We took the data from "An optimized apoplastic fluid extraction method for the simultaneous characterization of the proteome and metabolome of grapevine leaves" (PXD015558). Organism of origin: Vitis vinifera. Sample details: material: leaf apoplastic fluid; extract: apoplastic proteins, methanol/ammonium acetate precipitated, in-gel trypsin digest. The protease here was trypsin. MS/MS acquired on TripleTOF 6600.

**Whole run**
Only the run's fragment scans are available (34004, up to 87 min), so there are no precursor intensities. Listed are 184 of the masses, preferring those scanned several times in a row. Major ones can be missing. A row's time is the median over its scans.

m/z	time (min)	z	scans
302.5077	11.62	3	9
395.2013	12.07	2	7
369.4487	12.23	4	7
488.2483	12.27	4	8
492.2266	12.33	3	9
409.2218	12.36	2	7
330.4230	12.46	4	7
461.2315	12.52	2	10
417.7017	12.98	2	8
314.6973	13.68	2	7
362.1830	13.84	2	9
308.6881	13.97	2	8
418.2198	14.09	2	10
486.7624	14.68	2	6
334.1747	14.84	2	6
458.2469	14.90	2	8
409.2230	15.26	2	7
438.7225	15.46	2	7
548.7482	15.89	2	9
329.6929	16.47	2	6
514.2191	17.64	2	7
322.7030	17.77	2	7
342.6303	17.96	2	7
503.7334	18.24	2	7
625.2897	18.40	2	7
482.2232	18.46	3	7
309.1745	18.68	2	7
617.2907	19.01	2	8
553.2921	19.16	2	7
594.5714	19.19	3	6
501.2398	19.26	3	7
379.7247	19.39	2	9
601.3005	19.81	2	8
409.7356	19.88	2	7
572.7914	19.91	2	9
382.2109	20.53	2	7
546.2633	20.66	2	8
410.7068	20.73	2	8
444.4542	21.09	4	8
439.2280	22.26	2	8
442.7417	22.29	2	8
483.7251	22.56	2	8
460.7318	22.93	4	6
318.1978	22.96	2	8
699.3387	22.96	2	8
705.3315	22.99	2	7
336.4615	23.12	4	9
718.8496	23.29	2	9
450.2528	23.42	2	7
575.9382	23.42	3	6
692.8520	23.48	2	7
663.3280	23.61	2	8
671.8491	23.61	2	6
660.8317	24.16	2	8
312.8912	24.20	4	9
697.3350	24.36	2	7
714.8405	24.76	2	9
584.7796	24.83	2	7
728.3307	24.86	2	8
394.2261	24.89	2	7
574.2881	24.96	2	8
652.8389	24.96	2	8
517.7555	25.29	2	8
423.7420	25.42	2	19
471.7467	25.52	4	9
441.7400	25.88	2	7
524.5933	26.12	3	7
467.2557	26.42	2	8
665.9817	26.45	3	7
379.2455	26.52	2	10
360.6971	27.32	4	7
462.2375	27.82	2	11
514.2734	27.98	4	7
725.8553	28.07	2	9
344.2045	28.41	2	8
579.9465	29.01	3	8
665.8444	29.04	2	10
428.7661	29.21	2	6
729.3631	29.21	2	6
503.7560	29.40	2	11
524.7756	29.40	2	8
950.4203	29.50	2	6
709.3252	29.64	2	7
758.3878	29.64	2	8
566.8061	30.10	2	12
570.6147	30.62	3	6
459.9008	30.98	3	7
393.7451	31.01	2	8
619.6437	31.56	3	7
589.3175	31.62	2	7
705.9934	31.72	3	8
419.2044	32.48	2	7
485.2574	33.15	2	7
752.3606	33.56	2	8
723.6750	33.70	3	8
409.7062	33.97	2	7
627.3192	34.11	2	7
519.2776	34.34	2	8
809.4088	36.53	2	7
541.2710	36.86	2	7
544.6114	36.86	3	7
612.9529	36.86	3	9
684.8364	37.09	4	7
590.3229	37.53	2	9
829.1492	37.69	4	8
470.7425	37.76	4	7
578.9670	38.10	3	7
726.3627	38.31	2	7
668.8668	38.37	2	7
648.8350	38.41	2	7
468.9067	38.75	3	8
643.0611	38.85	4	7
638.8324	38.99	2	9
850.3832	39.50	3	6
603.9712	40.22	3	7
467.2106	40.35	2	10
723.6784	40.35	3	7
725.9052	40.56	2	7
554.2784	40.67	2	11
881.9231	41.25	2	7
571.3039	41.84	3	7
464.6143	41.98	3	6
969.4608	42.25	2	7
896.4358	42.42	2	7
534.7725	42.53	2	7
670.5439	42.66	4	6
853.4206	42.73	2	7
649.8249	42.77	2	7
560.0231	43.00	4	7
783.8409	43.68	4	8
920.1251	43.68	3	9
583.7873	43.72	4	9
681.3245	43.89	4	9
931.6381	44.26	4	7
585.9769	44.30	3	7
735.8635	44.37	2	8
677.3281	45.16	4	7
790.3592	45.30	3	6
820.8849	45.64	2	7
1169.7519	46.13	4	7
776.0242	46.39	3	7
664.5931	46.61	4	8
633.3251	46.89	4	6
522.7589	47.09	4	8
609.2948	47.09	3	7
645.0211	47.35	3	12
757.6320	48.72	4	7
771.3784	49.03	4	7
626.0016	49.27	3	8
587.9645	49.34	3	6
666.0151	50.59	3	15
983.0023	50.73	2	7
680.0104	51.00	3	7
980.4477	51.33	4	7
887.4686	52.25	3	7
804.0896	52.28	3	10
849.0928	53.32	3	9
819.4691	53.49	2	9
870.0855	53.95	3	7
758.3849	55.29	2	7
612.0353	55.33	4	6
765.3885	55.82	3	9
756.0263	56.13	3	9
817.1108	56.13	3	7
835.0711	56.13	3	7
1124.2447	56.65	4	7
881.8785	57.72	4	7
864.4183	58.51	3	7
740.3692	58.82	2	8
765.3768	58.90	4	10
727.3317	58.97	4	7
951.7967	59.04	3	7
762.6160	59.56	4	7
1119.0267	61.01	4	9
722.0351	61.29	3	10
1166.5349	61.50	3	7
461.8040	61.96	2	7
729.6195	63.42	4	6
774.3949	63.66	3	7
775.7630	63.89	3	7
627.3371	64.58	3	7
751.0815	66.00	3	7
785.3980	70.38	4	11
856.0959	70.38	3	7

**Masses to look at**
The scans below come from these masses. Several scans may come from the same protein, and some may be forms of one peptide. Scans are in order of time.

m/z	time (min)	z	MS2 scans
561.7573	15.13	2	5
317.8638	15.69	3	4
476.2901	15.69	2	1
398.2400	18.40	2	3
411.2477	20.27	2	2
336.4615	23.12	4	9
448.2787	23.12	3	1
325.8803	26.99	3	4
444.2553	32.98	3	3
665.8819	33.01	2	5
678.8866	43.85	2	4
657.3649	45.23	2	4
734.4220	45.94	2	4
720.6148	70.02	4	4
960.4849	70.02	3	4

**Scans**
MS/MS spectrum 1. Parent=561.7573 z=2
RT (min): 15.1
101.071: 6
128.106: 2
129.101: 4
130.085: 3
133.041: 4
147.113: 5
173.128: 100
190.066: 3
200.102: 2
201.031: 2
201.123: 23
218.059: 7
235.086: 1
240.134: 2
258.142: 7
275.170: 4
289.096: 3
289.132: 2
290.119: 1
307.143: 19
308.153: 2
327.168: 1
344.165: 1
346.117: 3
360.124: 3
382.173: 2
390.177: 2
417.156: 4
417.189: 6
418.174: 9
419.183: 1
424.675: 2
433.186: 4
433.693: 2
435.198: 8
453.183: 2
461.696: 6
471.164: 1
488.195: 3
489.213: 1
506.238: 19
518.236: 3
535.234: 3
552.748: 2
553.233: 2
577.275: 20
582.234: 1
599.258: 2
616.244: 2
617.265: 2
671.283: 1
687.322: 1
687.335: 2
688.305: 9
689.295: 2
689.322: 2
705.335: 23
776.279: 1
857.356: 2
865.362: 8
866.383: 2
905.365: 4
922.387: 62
Peak labels: y1 +K 147.11, y2 +C[Carbamidomethyl] 307.14, y3 +Q 435.20, y4 +A 506.24, y5 +A 577.28, y6 +Q 705.34, y7 +C[Carbamidomethyl] 865.36, y7^2 433.19, y8 +G 922.39, y8^2 461.70, y9^2 +L 518.24, b2 +SL 201.12, b3 +G 258.14, b4 +C[Carbamidomethyl] 418.17, b6 +QA 617.27, b7 +A 688.31, y1-H2O 129.10, y1-NH3 130.09, y2-H2O 289.13, y2-NH3 290.12, y3-H2O 417.19, y4-NH3 489.21, y7-NH3^2 424.68, y8-NH3 905.37, y8-NH3^2 453.18, b3-H2O 240.13, b6-H2O 599.26, b7-NH3 671.28, a2 173.13, a4 390.18, precursor-H2O^2 552.75, precursor-NH3^2 553.23, int. GC[Carbamidomethyl]-CO 190.07, int. QA 200.10, int. GC[Carbamidomethyl] 218.06, int. C[Carbamidomethyl]Q 289.10, int. GC[Carbamidomethyl]Q 346.12, int. GC[Carbamidomethyl]QA 417.16, Q immonium 101.07, C(cam) immonium 133.04, b4 isotope 419.18, y7^2 isotope 433.69
Ranked matches: {"SLGC[Carbamidomethyl]QAAQC[Carbamidomethyl]K": 0.99}
Protein: Peptidase A1 domain-containing protein (VitviT2T_020228, A0ABY9D3Q3)

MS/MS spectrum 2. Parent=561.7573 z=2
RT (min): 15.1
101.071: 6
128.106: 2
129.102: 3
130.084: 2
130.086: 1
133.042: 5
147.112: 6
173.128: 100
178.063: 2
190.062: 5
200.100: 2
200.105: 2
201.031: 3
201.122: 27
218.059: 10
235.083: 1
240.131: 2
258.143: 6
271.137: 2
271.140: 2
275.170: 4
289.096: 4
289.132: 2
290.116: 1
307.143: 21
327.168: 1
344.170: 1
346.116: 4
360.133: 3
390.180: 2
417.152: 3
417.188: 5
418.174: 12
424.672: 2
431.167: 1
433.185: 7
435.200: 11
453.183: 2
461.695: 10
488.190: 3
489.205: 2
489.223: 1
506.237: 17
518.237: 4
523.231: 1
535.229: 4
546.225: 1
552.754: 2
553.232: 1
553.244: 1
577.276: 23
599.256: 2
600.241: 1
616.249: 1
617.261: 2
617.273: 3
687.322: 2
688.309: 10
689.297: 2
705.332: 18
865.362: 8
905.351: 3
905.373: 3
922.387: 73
The same precursor as scan 1 and at about the same time. Shared peaks include that scan's y4, y5, y6, y7, y7^2, y8, y8^2 and y9^2.
Peak labels: y1 +K 147.11, y2 +C[Carbamidomethyl] 307.14, y3 +Q 435.20, y4 +A 506.24, y5 +A 577.28, y6 +Q 705.33, y7 +C[Carbamidomethyl] 865.36, y7^2 433.19, y8 +G 922.39, y8^2 461.70, y9^2 +L 518.24, b2 +SL 201.12, b3 +G 258.14, b4 +C[Carbamidomethyl] 418.17, b6 +QA 617.27, b7 +A 688.31, y1-H2O 129.10, y1-NH3 130.09, y2-H2O 289.13, y2-NH3 290.12, y3-H2O 417.19, y4-NH3 489.21, y7-NH3^2 424.67, y8-NH3 905.35, y8-NH3^2 453.18, b3-H2O 240.13, b6-H2O 599.26, b6-NH3 600.24, a2 173.13, a4 390.18, precursor-NH3^2 553.24, int. GC[Carbamidomethyl]-CO 190.06, int. QA 200.11, int. GC[Carbamidomethyl] 218.06, int. QAA 271.14, int. C[Carbamidomethyl]Q 289.10, int. GC[Carbamidomethyl]Q 346.12, int. C[Carbamidomethyl]QA 360.13, int. GC[Carbamidomethyl]QA 417.15, int. C[Carbamidomethyl]QAA 431.17, Q immonium 101.07, C(cam) immonium 133.04
Ranked matches: {"SLGC[Carbamidomethyl]QAAQC[Carbamidomethyl]K": 0.99}
Protein: Peptidase A1 domain-containing protein (VitviT2T_020228, A0ABY9D3Q3)

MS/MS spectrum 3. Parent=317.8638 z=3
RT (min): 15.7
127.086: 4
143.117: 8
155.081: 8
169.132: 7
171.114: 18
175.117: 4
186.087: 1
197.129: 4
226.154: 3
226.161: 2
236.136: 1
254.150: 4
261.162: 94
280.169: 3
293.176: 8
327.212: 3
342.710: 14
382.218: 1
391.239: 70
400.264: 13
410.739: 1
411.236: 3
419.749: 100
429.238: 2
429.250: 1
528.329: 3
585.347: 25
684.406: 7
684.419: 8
Peak labels: y1 +R 175.12, y3 +PK 400.26, y4 +Q 528.33, y5 +G 585.35, y5^2 293.18, y6 +V 684.42, y6^2 342.71, y7^2 +P 391.24, y7^3 261.16, y8^2 +G 419.75, y8^3 280.17, b2 +LG 171.11, y8-NH3^2 411.24, a2 143.12, int. GP-CO 127.09, int. GP 155.08, int. PV-CO 169.13, int. GQ 186.09, int. PV 197.13, int. PK 226.15, int. GPV 254.15
Ranked matches: {"LGPVGQPKR": 0.99}
Protein: Peptidase A1 domain-containing protein (VitviT2T_020228, A0ABY9D3Q3)

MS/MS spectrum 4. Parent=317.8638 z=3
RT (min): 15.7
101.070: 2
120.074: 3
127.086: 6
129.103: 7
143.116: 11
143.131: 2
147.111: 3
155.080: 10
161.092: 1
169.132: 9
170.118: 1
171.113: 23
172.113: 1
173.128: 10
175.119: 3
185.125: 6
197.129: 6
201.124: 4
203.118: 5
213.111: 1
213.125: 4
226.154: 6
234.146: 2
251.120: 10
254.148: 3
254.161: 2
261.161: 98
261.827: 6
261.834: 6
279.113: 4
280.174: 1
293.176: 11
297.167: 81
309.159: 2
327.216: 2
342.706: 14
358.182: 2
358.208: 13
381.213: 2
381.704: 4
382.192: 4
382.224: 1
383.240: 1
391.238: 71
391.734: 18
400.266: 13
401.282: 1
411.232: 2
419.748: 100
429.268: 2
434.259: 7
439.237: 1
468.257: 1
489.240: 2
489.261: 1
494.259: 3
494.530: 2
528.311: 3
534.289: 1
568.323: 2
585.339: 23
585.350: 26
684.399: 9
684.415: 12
The same precursor as scan 3 and at about the same time. The peaks in common include scan 3's y3, y5, y5^2, y6, y6^2, y7^2, y7^3 and y8^2.
Peak labels: y1 +R 175.12, y3 +PK 400.27, y5 +GQ 585.35, y5^2 293.18, y6 +V 684.42, y6^2 342.71, y7^2 +P 391.24, y7^3 261.16, y8^2 +G 419.75, b2 +LG 171.11, y3-NH3 383.24, y5-NH3 568.32, y8-NH3^2 411.23, a2 143.12, int. GP-CO 127.09, int. GP 155.08, int. PV-CO 169.13, int. PV 197.13, int. PK 226.15, int. GPV 254.15, Q immonium 101.07, b2 isotope 172.11, y7^2 isotope 391.73
Ranked matches: {"LGPVGQPKR": 0.99}
Protein: Peptidase A1 domain-containing protein (VitviT2T_020228, A0ABY9D3Q3)

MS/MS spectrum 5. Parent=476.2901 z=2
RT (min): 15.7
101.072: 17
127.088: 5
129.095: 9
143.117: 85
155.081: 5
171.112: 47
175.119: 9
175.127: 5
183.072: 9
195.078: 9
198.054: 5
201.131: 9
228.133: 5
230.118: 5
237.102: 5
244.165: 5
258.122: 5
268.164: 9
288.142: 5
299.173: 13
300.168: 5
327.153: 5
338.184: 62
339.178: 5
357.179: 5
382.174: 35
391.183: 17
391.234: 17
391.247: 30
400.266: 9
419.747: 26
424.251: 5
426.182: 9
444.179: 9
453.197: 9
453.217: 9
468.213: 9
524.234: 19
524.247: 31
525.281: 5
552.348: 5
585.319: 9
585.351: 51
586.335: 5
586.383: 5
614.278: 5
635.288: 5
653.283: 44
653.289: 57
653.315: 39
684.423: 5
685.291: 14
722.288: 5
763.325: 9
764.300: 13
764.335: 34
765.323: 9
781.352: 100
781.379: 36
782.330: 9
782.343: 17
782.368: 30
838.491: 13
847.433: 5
The same neutral mass as scan 3, in a different charge state and at about the same time. The peaks in common include scan 3's b2, y1, y3, y5, y6, y7^2 and y8^2.
Peak labels: y1 +R 175.12, y3 +PK 400.27, y5 +GQ 585.35, y6 +V 684.42, y7^2 +P 391.23, y8 +G 838.49, y8^2 419.75, b2 +LG 171.11, b3 +P 268.16, b5 +VG 424.25, a2 143.12, Q immonium 101.07
Ranked matches: {"LGPVGQPKR": 0.99}
Protein: Peptidase A1 domain-containing protein (VitviT2T_020228, A0ABY9D3Q3)

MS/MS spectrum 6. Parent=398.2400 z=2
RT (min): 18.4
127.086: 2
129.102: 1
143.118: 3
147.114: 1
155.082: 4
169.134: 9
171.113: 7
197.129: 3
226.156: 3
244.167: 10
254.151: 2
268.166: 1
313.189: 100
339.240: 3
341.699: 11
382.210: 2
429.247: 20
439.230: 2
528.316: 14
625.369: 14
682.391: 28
Compared with scan 5, this peptide measures about 156.10 Da lighter. Recurring here: that scan's b2 and b3. Shifted by that mass, divided by the ion's charge: scan 5's y3 to 244.17 (y2 here), y5 to 429.25 (y4 here), y6 to 528.32 (y5 here), y7^2 to 313.19 (y6^2 here), y8 to 682.39 (y7 here).
Peak labels: y1 +K 147.11, y2 +P 244.17, y4 +GQ 429.25, y5 +V 528.32, y6 +P 625.37, y6^2 313.19, y7 +G 682.39, y7^2 341.70, b2 +LG 171.11, b3 +P 268.17, y1-H2O 129.10, y2-H2O 226.16, a2 143.12, int. GP-CO 127.09, int. GP 155.08, int. PV-CO 169.13, int. PV 197.13, int. GPV 254.15, int. PVGQ 382.21
Ranked matches: {"LGPVGQPK": 0.99}
Protein: Peptidase A1 domain-containing protein (VitviT2T_020228, A0ABY9D3Q3)

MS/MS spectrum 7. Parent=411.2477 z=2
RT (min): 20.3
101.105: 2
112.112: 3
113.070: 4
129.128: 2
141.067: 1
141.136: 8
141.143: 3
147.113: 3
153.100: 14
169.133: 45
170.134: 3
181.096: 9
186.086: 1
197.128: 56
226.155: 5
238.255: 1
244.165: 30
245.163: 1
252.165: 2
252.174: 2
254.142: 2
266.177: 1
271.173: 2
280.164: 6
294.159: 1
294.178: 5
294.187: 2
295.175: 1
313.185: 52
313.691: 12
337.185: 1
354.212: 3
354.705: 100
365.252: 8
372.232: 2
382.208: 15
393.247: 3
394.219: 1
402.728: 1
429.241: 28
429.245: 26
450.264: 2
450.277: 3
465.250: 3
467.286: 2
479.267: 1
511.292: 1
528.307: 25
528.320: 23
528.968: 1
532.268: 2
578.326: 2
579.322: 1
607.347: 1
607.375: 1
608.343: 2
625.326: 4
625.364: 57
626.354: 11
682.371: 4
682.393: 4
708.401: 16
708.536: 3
Peak labels: y1 +K 147.11, y2 +P 244.17, y3 +Q 372.23, y4 +G 429.25, y5 +V 528.32, y6 +P 625.36, y6^2 313.19, y7 +G 682.39, b2 +[Delta:H(2)C(2)]-LG 197.13, b3 +P 294.18, b4 +V 393.25, b5 +G 450.28, b6 +Q 578.33, y2-H2O 226.16, y3-H2O 354.21, y5-NH3 511.29, y6-NH3 608.34, a1 112.11, a2 169.13, a4 365.25, precursor-NH3^2 402.73, int. GQ 186.09, int. PVGQ 382.21, int. PVGQP 479.27, K immonium 101.11, a2 isotope 170.13, y6^2 isotope 313.69, b6 isotope 579.32
Ranked matches: {"[Delta:H(2)C(2)]-LGPVGQPK": 0.45}
Protein: Peptidase A1 domain-containing protein (VitviT2T_020228, A0ABY9D3Q3), if the peptide is right

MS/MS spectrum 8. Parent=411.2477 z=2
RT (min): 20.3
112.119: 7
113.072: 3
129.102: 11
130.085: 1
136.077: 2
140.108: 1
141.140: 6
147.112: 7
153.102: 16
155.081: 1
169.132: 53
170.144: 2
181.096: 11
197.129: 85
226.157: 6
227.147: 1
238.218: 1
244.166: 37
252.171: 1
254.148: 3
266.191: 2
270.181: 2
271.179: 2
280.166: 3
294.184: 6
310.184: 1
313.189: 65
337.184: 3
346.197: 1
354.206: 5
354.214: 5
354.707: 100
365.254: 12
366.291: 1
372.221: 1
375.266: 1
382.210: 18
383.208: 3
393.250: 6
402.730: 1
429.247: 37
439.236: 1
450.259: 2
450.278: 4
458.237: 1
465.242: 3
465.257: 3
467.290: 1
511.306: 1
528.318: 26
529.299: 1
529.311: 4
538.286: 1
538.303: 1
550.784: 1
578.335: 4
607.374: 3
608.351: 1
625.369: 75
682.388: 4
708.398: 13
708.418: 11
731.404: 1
Relative to scan 6, this peptide measures about 26.02 Da heavier. Recurring here: that scan's y1, y2, y4, y5, y6, y6^2 and y7. Moved by the same mass: scan 6's b2 to 197.13, b3 to 294.18.
Peak labels: y1 +K 147.11, y2 +P 244.17, y3 +Q 372.22, y4 +G 429.25, y5 +V 528.32, y6 +P 625.37, y6^2 313.19, y7 +G 682.39, b1 +[Delta:H(2)C(2)]-L 140.11, b2 +G 197.13, b3 +P 294.18, b4 +V 393.25, b5 +G 450.28, b6 +Q 578.34, y1-H2O 129.10, y1-NH3 130.09, y2-H2O 226.16, y3-H2O 354.21, y6-NH3 608.35, a2 169.13, a3 266.19, a4 365.25, precursor-NH3^2 402.73, int. GP 155.08, int. GPV 254.15, int. PVGQ 382.21, int. PVGQ isotope 383.21
Ranked matches: {"[Delta:H(2)C(2)]-LGPVGQPK": 0.50}
Protein: Peptidase A1 domain-containing protein (VitviT2T_020228, A0ABY9D3Q3), if the peptide is right

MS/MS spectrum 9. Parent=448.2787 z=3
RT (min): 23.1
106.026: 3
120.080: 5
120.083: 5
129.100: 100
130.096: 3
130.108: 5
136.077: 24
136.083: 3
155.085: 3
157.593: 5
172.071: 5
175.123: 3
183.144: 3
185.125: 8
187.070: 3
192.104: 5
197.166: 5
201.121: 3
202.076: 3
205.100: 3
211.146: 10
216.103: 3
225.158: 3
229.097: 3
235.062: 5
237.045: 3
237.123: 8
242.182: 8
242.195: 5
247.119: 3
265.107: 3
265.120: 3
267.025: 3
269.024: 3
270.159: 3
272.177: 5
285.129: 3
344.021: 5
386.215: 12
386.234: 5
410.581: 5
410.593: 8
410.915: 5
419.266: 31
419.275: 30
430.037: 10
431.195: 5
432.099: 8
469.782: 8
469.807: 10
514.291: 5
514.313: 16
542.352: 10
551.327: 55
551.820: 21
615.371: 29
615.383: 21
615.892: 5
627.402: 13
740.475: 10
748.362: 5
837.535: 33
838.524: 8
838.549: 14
Peak labels: y1 +R 175.12, y2 +P 272.18, y3 +N 386.22, y4 +K 514.31, y5 +L 627.40, y6 +L 740.48, y7 +P 837.54, y7^2 419.27, y8^2 +T 469.78, y9^2 +Y 551.33, y10^2 +K 615.37, y10^3 410.58, b2 +IK 242.18, b2-NH3 225.16, Y immonium 136.08, y10^3 isotope 410.92, y9^2 isotope 551.82, y7 isotope 838.52, y7 isotope 838.55
Ranked matches: {"IKYTPLLKNPR": 0.99}
Protein: Peptidase A1 domain-containing protein (VitviT2T_020228, A0ABY9D3Q3)

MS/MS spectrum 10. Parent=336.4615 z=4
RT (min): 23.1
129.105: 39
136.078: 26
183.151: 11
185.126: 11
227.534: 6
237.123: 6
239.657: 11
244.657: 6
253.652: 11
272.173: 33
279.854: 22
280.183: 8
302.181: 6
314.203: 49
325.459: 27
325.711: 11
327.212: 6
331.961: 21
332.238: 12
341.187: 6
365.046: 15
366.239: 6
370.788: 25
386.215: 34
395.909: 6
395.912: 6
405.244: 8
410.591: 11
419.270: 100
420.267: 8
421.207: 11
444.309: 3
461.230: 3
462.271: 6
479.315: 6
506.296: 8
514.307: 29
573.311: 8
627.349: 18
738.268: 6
The same neutral mass as scan 9, at another charge and at about the same time. Recurring here: that scan's y2, y3, y4, y7^2 and y10^3.
Peak labels: y2 +PR 272.17, y3 +N 386.22, y4 +K 514.31, y5^2 +L 314.20, y7^2 +PL 419.27, y7^3 279.85, y10^3 +KYT 410.59, b3 +IKY 405.24, b4 +T 506.30, b4^2 253.65, b5^2 +P 302.18, b8^2 +LLK 479.32, b4-H2O^2 244.66, precursor-H2O^4 331.96, Y immonium 136.08, y7^3 isotope 280.18
Ranked matches: {"IKYTPLLKNPR": 0.99}
Protein: Peptidase A1 domain-containing protein (VitviT2T_020228, A0ABY9D3Q3)

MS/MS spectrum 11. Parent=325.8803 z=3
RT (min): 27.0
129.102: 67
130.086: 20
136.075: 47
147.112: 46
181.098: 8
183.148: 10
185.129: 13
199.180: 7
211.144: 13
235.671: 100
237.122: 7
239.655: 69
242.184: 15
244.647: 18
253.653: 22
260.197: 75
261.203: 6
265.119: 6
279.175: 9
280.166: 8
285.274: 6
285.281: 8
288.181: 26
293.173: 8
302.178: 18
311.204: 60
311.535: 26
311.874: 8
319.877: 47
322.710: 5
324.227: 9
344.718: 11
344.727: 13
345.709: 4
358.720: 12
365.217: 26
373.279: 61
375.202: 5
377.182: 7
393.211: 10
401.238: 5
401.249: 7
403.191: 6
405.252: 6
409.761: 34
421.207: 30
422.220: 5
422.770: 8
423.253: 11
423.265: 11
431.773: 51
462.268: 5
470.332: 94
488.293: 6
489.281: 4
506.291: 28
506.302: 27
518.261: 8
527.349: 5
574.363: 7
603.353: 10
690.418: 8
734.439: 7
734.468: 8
Compared with scan 9, this peptide measures about 367.20 Da lighter. The peaks in common include scan 9's b2. Shifted by that mass, divided by the ion's charge: scan 9's y4 to 147.11 (y1 here), y6 to 373.28 (y3 here), y7 to 470.33 (y4 here), y7^2 to 235.67 (y4^2 here), y10^2 to 431.77 (y7^2 here).
Peak labels: y1 +K 147.11, y2 +L 260.20, y3 +L 373.28, y4 +P 470.33, y4^2 235.67, y6 +YT 734.44, y7^2 +K 431.77, y7^3 288.18, b2 +IK 242.18, b3 +Y 405.25, b4 +T 506.30, b4^2 253.65, b5 +P 603.35, b5^2 302.18, b6^2 +L 358.72, y1-H2O 129.10, y1-NH3 130.09, y7-H2O^2 422.77, y7-NH3^2 423.27, b4-H2O 488.29, b4-NH3 489.28, b4-H2O^2 244.65, b5-H2O^2 293.17, precursor-H2O^3 319.88, int. PL-CO 183.15, int. PL 211.14, int. YT-CO 237.12, int. YT 265.12, int. PLL 324.23, int. KYT-H2O 375.20, int. KYT 393.21, Y immonium 136.08, y2 isotope 261.20
Ranked matches: {"IKYTPLLK": 0.99}
Protein: Peptidase A1 domain-containing protein (VitviT2T_020228, A0ABY9D3Q3)

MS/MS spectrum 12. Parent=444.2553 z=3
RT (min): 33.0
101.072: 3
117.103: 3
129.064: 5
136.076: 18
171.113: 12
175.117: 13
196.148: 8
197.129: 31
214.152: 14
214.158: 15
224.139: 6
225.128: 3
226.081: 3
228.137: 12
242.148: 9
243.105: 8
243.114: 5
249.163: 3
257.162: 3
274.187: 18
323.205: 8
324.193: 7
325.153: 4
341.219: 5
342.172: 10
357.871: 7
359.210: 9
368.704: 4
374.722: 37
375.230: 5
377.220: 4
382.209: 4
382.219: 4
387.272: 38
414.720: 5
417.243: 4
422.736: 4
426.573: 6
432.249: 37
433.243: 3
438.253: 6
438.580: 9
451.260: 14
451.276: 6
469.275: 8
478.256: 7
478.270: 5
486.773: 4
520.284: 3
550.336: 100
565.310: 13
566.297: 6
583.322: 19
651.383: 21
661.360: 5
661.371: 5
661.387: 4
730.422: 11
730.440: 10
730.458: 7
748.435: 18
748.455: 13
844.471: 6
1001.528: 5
Peak labels: y1 +R 175.12, y2 +V 274.19, y3 +I 387.27, y4 +Y 550.34, y5 +T 651.38, y6 +P 748.44, y6^2 374.72, b2 +QI 242.15, b3 +V 341.22, b4 +Q 469.28, b5 +N 583.32, y2-NH3 257.16, y6-H2O 730.42, y7-H2O 844.47, y7-H2O^2 422.74, y8-H2O^2 486.77, b2-H2O 224.14, b2-NH3 225.13, b3-H2O 323.21, b3-NH3 324.19, b4-H2O 451.26, b5-H2O 565.31, b5-NH3 566.30, a1 101.07, a2 214.16, precursor-H2O^3 438.25, precursor-NH3^3 438.58, int. VQ 228.14, int. QN 243.11, int. VQN 342.17, Y immonium 136.08, y6^2 isotope 375.23
Ranked matches: {"QIVQNPTYIVR": 0.99}
Protein: Peptidase A1 domain-containing protein (VitviT2T_020228, A0ABY9D3Q3)

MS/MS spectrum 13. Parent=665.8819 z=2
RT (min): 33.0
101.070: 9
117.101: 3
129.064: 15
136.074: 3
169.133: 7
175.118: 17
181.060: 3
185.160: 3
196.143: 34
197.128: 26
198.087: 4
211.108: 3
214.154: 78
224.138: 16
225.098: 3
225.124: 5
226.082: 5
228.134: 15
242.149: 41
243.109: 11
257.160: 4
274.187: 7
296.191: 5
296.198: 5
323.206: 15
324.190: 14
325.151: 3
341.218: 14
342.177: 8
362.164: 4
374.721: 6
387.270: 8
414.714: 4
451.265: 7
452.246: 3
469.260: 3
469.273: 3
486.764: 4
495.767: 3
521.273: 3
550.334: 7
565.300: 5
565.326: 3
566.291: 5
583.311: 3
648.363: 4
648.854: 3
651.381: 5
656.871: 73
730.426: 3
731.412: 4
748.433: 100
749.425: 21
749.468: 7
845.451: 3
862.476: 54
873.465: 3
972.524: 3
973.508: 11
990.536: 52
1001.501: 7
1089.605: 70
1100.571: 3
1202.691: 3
Same neutral mass as scan 12, at another charge and at about the same time. Shared peaks include scan 12's b5, y1, y2, y3, y4, y5, y6 and y6^2.
Peak labels: y1 +R 175.12, y2 +V 274.19, y3 +I 387.27, y4 +Y 550.33, y5 +T 651.38, y6 +P 748.43, y6^2 374.72, y7 +N 862.48, y8 +Q 990.54, y8^2 495.77, y9 +V 1089.61, y10 +I 1202.69, b2 +QI 242.15, b3 +V 341.22, b4 +Q 469.27, b5 +N 583.31, y2-NH3 257.16, y6-H2O 730.43, y6-NH3 731.41, y7-NH3 845.45, y8-H2O 972.52, y8-NH3 973.51, y8-H2O^2 486.76, b2-H2O 224.14, b2-NH3 225.12, b3-H2O 323.21, b3-NH3 324.19, b4-H2O 451.27, b4-NH3 452.25, b5-H2O 565.30, b5-NH3 566.29, a1 101.07, a2 214.15, precursor-H2O^2 656.87, int. VQ 228.13, int. QN 243.11, int. VQN 342.18, int. PTY 362.16, Y immonium 136.07, y6 isotope 749.43
Ranked matches: {"QIVQNPTYIVR": 0.99}
Protein: Peptidase A1 domain-containing protein (VitviT2T_020228, A0ABY9D3Q3)

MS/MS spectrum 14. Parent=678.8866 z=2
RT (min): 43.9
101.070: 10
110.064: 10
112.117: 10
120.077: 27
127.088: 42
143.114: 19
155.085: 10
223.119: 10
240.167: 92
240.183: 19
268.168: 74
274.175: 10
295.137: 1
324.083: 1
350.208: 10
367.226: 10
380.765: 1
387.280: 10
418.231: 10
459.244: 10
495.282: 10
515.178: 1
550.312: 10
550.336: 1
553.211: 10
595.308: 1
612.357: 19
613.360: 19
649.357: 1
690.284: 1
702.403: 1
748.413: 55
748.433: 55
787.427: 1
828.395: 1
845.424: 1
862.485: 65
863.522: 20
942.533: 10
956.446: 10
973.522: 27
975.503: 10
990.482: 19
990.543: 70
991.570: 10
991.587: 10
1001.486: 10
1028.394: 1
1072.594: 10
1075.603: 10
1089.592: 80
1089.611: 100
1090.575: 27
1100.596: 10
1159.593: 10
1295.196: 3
Against scan 13, this peptide measures about 26.01 Da heavier. Shared peaks include that scan's y3, y4, y6, y7, y8 and y9. Moved by the same mass: scan 13's b3 to 367.23, b4 to 495.28.
Peak labels: y3 +IVR 387.28, y4 +Y 550.34, y6 +PT 748.43, y7 +N 862.49, y8 +Q 990.54, y9 +V 1089.61, b1 +[Delta:H(2)C(2)]-Q 155.09, b2 +I 268.17, b3 +V 367.23, b4 +Q 495.28, y8-NH3 973.52, y9-NH3 1072.59, b3-NH3 350.21, a1 127.09, a2 240.17, Q immonium 101.07
Ranked matches: {"[Delta:H(2)C(2)]-QIVQNPTYIVR": 0.85}
Protein: Peptidase A1 domain-containing protein (VitviT2T_020228, A0ABY9D3Q3)

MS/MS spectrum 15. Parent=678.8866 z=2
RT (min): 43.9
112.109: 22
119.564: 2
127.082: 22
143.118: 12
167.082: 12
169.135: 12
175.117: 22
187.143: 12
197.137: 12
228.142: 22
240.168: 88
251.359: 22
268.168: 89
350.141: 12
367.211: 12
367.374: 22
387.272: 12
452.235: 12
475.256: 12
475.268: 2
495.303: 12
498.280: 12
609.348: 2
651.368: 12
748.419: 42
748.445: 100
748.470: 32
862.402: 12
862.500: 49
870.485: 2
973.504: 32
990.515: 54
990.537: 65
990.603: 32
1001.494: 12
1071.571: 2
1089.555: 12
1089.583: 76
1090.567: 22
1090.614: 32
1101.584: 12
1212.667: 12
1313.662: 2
The same precursor as scan 14 and at about the same time. Shared peaks include that scan's b2, y3, y6, y7 and y8.
Peak labels: y1 +R 175.12, y3 +IV 387.27, y5 +TY 651.37, y6 +P 748.45, y7 +N 862.50, y8 +Q 990.54, y9 +V 1089.58, b2 +[Delta:H(2)C(2)]-QI 268.17, b4 +VQ 495.30, b5 +N 609.35, y8-NH3 973.50, y9-H2O 1071.57, a1 127.08, a2 240.17, int. PTYI 475.26
Ranked matches: {"[Delta:H(2)C(2)]-QIVQNPTYIVR": 0.85}
Protein: Peptidase A1 domain-containing protein (VitviT2T_020228, A0ABY9D3Q3)

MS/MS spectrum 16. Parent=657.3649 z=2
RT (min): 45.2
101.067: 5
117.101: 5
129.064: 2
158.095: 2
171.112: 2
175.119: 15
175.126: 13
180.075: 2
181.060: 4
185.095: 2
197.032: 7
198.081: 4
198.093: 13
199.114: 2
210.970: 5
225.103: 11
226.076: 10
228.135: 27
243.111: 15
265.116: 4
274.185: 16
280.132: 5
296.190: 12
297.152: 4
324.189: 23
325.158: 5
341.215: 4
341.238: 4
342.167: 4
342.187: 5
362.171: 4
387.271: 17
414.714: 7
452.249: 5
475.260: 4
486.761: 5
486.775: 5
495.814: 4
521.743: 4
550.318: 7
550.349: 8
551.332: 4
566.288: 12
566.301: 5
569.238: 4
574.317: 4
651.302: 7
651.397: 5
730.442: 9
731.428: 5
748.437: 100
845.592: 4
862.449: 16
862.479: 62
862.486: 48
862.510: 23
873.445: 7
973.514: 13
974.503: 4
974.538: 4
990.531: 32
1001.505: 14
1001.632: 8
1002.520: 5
Against scan 12, this peptide measures about 17.03 Da lighter. The peaks in common include that scan's y1, y2, y3, y4, y5 and y6. Shifted by that mass: that scan's b3 to 324.19, b4 to 452.25, b5 to 566.29.
Peak labels: y1 +R 175.12, y2 +V 274.19, y3 +I 387.27, y4 +Y 550.35, y5 +T 651.40, y6 +P 748.44, y7 +N 862.48, y8 +Q 990.53, b3 +[Gln->pyro-Glu]-QIV 324.19, b4 +Q 452.25, b5 +N 566.29, y1-NH3 158.10, y6-H2O 730.44, y8-NH3 973.51, y8-H2O^2 486.76, a3 296.19, int. VQ 228.14, int. QN 243.11, int. TY 265.12, int. IVQ 341.22, int. PTY 362.17, int. PTYI 475.26, int. PTYIV 574.32, y8-NH3 isotope 974.50
Ranked matches: {"[Gln->pyro-Glu]-QIVQNPTYIVR": 0.99}
Protein: Peptidase A1 domain-containing protein (VitviT2T_020228, A0ABY9D3Q3)

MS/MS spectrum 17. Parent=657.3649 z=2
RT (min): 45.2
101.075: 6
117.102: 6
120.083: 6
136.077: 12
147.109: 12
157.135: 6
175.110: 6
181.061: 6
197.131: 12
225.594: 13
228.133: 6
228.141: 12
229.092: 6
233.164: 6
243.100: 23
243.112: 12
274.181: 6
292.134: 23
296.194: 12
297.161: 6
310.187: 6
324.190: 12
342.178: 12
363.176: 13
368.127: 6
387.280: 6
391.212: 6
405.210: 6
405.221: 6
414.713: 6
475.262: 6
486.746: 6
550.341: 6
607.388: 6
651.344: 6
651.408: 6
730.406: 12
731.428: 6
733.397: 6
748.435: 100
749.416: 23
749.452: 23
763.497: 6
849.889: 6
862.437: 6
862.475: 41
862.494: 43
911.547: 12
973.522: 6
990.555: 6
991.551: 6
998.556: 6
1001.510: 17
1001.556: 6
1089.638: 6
Same precursor as scan 16 and at about the same time. Recurring here: scan 16's b3, y2, y3, y4, y5, y6 and y7.
Peak labels: y2 +VR 274.18, y3 +I 387.28, y4 +Y 550.34, y5 +T 651.41, y6 +P 748.44, y7 +N 862.48, y8 +Q 990.56, y9 +V 1089.64, b3 +[Gln->pyro-Glu]-QIV 324.19, y6-H2O 730.41, y6-NH3 731.43, y8-NH3 973.52, a2 197.13, a3 296.19, int. VQN 342.18, int. PTYI 475.26, Y immonium 136.08, y8 isotope 991.55
Ranked matches: {"[Gln->pyro-Glu]-QIVQNPTYIVR": 0.99}
Protein: Peptidase A1 domain-containing protein (VitviT2T_020228, A0ABY9D3Q3)

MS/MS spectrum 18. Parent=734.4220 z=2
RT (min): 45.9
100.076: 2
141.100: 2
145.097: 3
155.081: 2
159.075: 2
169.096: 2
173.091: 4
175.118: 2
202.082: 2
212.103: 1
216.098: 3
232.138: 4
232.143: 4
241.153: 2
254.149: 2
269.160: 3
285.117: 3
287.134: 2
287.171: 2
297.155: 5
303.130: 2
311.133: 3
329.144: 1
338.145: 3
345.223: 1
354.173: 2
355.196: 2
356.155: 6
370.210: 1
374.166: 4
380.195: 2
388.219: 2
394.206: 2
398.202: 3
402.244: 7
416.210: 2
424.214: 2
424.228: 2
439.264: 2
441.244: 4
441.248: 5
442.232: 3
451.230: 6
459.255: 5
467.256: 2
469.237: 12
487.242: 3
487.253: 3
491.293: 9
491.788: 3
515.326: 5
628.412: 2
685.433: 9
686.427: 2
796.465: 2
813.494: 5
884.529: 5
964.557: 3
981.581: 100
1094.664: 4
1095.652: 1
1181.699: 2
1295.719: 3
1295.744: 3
Peak labels: y1 +R 175.12, y3 +LG 345.22, y4 +G 402.24, y5 +L 515.33, y6 +L 628.41, y7 +G 685.43, y8 +Q 813.49, y9 +A 884.53, y10 +P 981.58, y10^2 491.29, y11 +L 1094.66, y12 +S 1181.70, y14 +GG 1295.74, b2 +AT 173.09, b4 +GG 287.13, b5 +S 374.17, b6 +L 487.25, y8-NH3 796.47, y10-NH3 964.56, b2-H2O 155.08, b3-H2O 212.10, b5-H2O 356.16, b6-H2O 469.24, a2 145.10, a6 459.26, int. PA-CO 141.10, int. TG 159.08, int. PA 169.10, int. GGS 202.08, int. TGG 216.10, int. PAQ 297.16, int. TGGS 303.13, int. PAQG 354.17, int. GSLP 355.20, int. AQGL 370.21, int. PAQGL 467.26, y10^2 isotope 491.79, y7 isotope 686.43, y11 isotope 1095.65
Ranked matches: {"ATGGSLPAQGLLGLGR": 0.99}
Protein: Peptidase A1 domain-containing protein (VitviT2T_020228, A0ABY9D3Q3)

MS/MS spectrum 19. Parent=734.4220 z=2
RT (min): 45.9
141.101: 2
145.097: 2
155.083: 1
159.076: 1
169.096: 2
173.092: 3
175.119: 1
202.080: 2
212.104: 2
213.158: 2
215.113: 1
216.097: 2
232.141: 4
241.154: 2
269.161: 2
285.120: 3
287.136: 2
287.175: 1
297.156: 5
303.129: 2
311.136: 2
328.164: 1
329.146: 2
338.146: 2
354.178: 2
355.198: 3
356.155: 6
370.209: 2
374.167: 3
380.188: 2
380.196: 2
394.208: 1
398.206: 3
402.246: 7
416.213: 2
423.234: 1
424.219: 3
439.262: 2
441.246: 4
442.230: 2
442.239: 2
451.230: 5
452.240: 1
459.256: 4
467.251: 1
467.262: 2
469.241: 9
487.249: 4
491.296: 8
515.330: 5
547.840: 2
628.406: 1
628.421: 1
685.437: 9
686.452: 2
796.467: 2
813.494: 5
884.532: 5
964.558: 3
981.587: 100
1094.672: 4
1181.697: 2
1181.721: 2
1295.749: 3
The same precursor as scan 18 and at about the same time. Shared peaks include scan 18's y7, y8, y9, y10, y10^2, y11, y12 and y14.
Peak labels: y1 +R 175.12, y2 +G 232.14, y4 +GL 402.25, y5 +L 515.33, y6 +L 628.42, y7 +G 685.44, y8 +Q 813.49, y9 +A 884.53, y10 +P 981.59, y10^2 491.30, y11 +L 1094.67, y11^2 547.84, y12 +S 1181.70, y14 +GG 1295.75, b2 +AT 173.09, b4 +GG 287.14, b5 +S 374.17, b6 +L 487.25, y2-NH3 215.11, y8-NH3 796.47, y10-NH3 964.56, b2-H2O 155.08, b3-H2O 212.10, b5-H2O 356.16, b6-H2O 469.24, a2 145.10, a6 459.26, int. PA-CO 141.10, int. TG 159.08, int. PA 169.10, int. GGS 202.08, int. TGG 216.10, int. PAQ 297.16, int. TGGS 303.13, int. PAQG 354.18, int. GSLP 355.20, int. AQGL 370.21, int. PAQGL 467.26, y7 isotope 686.45
Ranked matches: {"ATGGSLPAQGLLGLGR": 0.99}
Protein: Peptidase A1 domain-containing protein (VitviT2T_020228, A0ABY9D3Q3)

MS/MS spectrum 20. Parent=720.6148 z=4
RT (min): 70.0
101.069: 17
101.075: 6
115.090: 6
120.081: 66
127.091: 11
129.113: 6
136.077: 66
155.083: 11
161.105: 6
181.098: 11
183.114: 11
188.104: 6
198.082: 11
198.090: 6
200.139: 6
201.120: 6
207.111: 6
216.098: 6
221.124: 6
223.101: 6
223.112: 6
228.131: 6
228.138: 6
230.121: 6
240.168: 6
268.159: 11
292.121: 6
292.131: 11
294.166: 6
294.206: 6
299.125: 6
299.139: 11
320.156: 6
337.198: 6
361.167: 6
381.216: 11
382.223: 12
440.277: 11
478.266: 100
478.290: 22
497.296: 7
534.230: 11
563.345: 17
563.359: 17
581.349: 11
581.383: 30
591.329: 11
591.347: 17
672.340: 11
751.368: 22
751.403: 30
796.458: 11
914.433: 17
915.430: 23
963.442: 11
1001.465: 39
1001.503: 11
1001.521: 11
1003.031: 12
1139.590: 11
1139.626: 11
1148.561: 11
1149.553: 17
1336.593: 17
Peak labels: y2 +FK 294.17, y3 +S 381.22, y4 +P 478.27, y5 +L 591.35, y6 +C[Carbamidomethyl] 751.37, y7 +Y 914.43, y8 +S 1001.47, y9 +F 1148.56, y11 +ST 1336.59, b2 +GP 155.08, b3 +L 268.16, b6 +SLL 581.35, b8 +SQ 796.46, b11 +TQN 1139.59, b4-H2O 337.20, b6-H2O 563.36, a2 127.09, a3 240.17, int. LS-H2O 183.11, int. SQ-CO 188.10, int. SQ-H2O 198.08, int. NL-CO 200.14, int. LS 201.12, int. SQ 216.10, int. NL 228.13, int. YQ 292.12, int. YC[Carbamidomethyl]LP 534.23, Q immonium 101.07, F immonium 120.08, Y immonium 136.08
Ranked matches: {"GPLSLLSQTQNLYQSTFSYC[Carbamidomethyl]LPSFK": 0.99}
Protein: Peptidase A1 domain-containing protein (VitviT2T_020228, A0ABY9D3Q3)

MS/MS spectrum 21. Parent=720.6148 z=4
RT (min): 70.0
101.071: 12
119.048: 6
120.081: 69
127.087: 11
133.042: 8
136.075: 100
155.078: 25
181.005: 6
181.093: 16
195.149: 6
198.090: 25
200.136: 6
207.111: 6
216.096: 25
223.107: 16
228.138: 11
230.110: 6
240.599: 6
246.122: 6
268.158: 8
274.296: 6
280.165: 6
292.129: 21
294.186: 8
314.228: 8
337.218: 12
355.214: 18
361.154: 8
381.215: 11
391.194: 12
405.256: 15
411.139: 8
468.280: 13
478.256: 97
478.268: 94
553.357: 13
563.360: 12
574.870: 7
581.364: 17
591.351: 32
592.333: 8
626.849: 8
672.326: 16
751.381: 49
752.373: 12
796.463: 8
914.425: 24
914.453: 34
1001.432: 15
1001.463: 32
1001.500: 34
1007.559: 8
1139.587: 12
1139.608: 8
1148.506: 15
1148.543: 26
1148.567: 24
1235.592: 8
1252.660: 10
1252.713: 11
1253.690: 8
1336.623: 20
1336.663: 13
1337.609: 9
The same precursor as scan 20 and at about the same time. The peaks in common include that scan's b11, y3, y4, y5, y6, y7, y8 and y9.
Peak labels: y2 +FK 294.19, y3 +S 381.22, y4 +P 478.27, y5 +L 591.35, y6 +C[Carbamidomethyl] 751.38, y7 +Y 914.45, y8 +S 1001.46, y9 +F 1148.54, y11 +ST 1336.62, b2 +GP 155.08, b3 +L 268.16, b5 +SL 468.28, b6 +L 581.36, b8 +SQ 796.46, b11 +TQN 1139.61, b12 +L 1252.71, b6-H2O 563.36, b10-H2O 1007.56, a2 127.09, int. SQ-H2O 198.09, int. NL-CO 200.14, int. SQ 216.10, int. NL 228.14, int. QT 230.11, int. YQ 292.13, int. NLY 391.19, int. SYC[Carbamidomethyl] 411.14, Q immonium 101.07, F immonium 120.08, C(cam) immonium 133.04, Y immonium 136.08, y6 isotope 752.37, y11 isotope 1337.61
Ranked matches: {"GPLSLLSQTQNLYQSTFSYC[Carbamidomethyl]LPSFK": 0.99}
Protein: Peptidase A1 domain-containing protein (VitviT2T_020228, A0ABY9D3Q3)

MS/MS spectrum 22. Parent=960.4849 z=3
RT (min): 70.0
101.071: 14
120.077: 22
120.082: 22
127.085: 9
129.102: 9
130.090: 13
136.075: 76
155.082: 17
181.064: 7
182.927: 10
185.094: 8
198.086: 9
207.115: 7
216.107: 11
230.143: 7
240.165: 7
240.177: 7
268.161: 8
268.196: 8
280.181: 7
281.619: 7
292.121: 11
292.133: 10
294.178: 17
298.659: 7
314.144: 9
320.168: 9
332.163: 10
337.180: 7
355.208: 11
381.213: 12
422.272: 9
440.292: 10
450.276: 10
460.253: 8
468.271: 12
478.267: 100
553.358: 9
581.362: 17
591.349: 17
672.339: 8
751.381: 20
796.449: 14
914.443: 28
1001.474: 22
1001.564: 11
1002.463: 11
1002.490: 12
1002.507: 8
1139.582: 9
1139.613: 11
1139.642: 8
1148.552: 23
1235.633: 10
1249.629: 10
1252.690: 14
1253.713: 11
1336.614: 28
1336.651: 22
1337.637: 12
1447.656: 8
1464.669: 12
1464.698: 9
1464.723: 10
Same neutral mass as scan 20, in a different charge state and at about the same time. Shared peaks include that scan's y3, y4, y5, y6, y7, y8, y9 and y11.
Peak labels: y2 +FK 294.18, y3 +S 381.21, y4 +P 478.27, y5 +L 591.35, y6 +C[Carbamidomethyl] 751.38, y7 +Y 914.44, y8 +S 1001.47, y9 +F 1148.55, y10 +T 1249.63, y11 +S 1336.61, y12 +Q 1464.67, b2 +GP 155.08, b3 +L 268.16, b4 +S 355.21, b5 +L 468.27, b6 +L 581.36, b8 +SQ 796.45, b11 +TQN 1139.61, b12 +L 1252.69, y1-H2O 129.10, y1-NH3 130.09, y4-H2O 460.25, y12-NH3 1447.66, b4-H2O 337.18, b5-H2O 450.28, b12-NH3 1235.63, a2 127.09, a3 240.17, a5 440.29, int. PS 185.09, int. YQ 292.13, int. PSF-H2O 314.14, int. PSF 332.16, Q immonium 101.07, F immonium 120.08, Y immonium 136.08, y8 isotope 1002.46, y8 isotope 1002.49, b12 isotope 1253.71, y11 isotope 1337.64
Ranked matches: {"GPLSLLSQTQNLYQSTFSYC[Carbamidomethyl]LPSFK": 0.99}
Protein: Peptidase A1 domain-containing protein (VitviT2T_020228, A0ABY9D3Q3)

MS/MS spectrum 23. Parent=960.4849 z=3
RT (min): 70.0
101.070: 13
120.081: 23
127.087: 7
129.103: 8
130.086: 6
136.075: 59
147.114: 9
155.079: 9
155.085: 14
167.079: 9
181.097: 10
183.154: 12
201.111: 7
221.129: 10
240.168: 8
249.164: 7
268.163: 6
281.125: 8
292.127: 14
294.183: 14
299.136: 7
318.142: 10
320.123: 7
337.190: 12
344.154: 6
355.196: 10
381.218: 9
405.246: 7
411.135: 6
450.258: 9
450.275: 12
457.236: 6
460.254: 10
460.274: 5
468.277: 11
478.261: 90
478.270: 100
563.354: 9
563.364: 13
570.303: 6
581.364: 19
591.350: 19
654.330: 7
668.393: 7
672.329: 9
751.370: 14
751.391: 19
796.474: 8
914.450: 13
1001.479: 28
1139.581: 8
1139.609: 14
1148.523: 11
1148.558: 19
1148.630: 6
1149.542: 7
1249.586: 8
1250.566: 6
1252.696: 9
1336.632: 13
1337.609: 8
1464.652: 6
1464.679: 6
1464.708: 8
Same precursor as scan 22 and at about the same time. Recurring here: that scan's y4, y5, y6, y7, y8, y9, y11 and y12.
Peak labels: y1 +K 147.11, y2 +F 294.18, y3 +S 381.22, y4 +P 478.27, y5 +L 591.35, y6 +C[Carbamidomethyl] 751.39, y7 +Y 914.45, y8 +S 1001.48, y9 +F 1148.56, y10 +T 1249.59, y11 +S 1336.63, y12 +Q 1464.68, b2 +GP 155.08, b3 +L 268.16, b4 +S 355.20, b5 +L 468.28, b6 +L 581.36, b7 +S 668.39, b8 +Q 796.47, b11 +TQN 1139.61, b12 +L 1252.70, y1-H2O 129.10, y1-NH3 130.09, y4-H2O 460.25, b4-H2O 337.19, b5-H2O 450.28, b6-H2O 563.35, a2 127.09, a3 240.17, int. YQ 292.13, int. TQN 344.15, int. SYC[Carbamidomethyl] 411.14, int. TQNL 457.24, Q immonium 101.07, F immonium 120.08, Y immonium 136.08, y9 isotope 1149.54
Ranked matches: {"GPLSLLSQTQNLYQSTFSYC[Carbamidomethyl]LPSFK": 0.99}
Protein: Peptidase A1 domain-containing protein (VitviT2T_020228, A0ABY9D3Q3)

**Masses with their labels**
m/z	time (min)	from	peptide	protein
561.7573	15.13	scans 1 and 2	SLGC[Carbamidomethyl]QAAQC[Carbamidomethyl]K	Peptidase A1 domain-containing protein (A0ABY9D3Q3)
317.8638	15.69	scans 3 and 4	LGPVGQPKR	Peptidase A1 domain-containing protein (A0ABY9D3Q3)
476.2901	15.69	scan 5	LGPVGQPKR	Peptidase A1 domain-containing protein (A0ABY9D3Q3)
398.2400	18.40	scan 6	LGPVGQPK	Peptidase A1 domain-containing protein (A0ABY9D3Q3)
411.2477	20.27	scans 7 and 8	[Delta:H(2)C(2)]-LGPVGQPK (uncertain)	Peptidase A1 domain-containing protein (A0ABY9D3Q3), if the peptide is right
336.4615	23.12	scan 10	IKYTPLLKNPR	Peptidase A1 domain-containing protein (A0ABY9D3Q3)
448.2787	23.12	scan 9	IKYTPLLKNPR	Peptidase A1 domain-containing protein (A0ABY9D3Q3)
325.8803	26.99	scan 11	IKYTPLLK	Peptidase A1 domain-containing protein (A0ABY9D3Q3)
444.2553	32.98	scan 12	QIVQNPTYIVR	Peptidase A1 domain-containing protein (A0ABY9D3Q3)
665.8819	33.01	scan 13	QIVQNPTYIVR	Peptidase A1 domain-containing protein (A0ABY9D3Q3)
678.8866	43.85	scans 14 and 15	[Delta:H(2)C(2)]-QIVQNPTYIVR	Peptidase A1 domain-containing protein (A0ABY9D3Q3)
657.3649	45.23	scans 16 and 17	[Gln->pyro-Glu]-QIVQNPTYIVR	Peptidase A1 domain-containing protein (A0ABY9D3Q3)
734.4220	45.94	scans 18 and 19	ATGGSLPAQGLLGLGR	Peptidase A1 domain-containing protein (A0ABY9D3Q3)
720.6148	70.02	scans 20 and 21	GPLSLLSQTQNLYQSTFSYC[Carbamidomethyl]LPSFK	Peptidase A1 domain-containing protein (A0ABY9D3Q3)
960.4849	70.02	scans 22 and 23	GPLSLLSQTQNLYQSTFSYC[Carbamidomethyl]LPSFK	Peptidase A1 domain-containing protein (A0ABY9D3Q3)

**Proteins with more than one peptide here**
- Scans 1, 2, 3, 4, 5, 6, 9, 10, 11, 12, 13, 14, 15, 16, 17, 18, 19, 20, 21, 22 and 23: 8 peptides of Peptidase A1 domain-containing protein (VitviT2T_020228, A0ABY9D3Q3). These scans cover residues 94-104, 150-159, 209-249 and 259-278 of its 437 residues. Scans 7 and 8 may belong here too.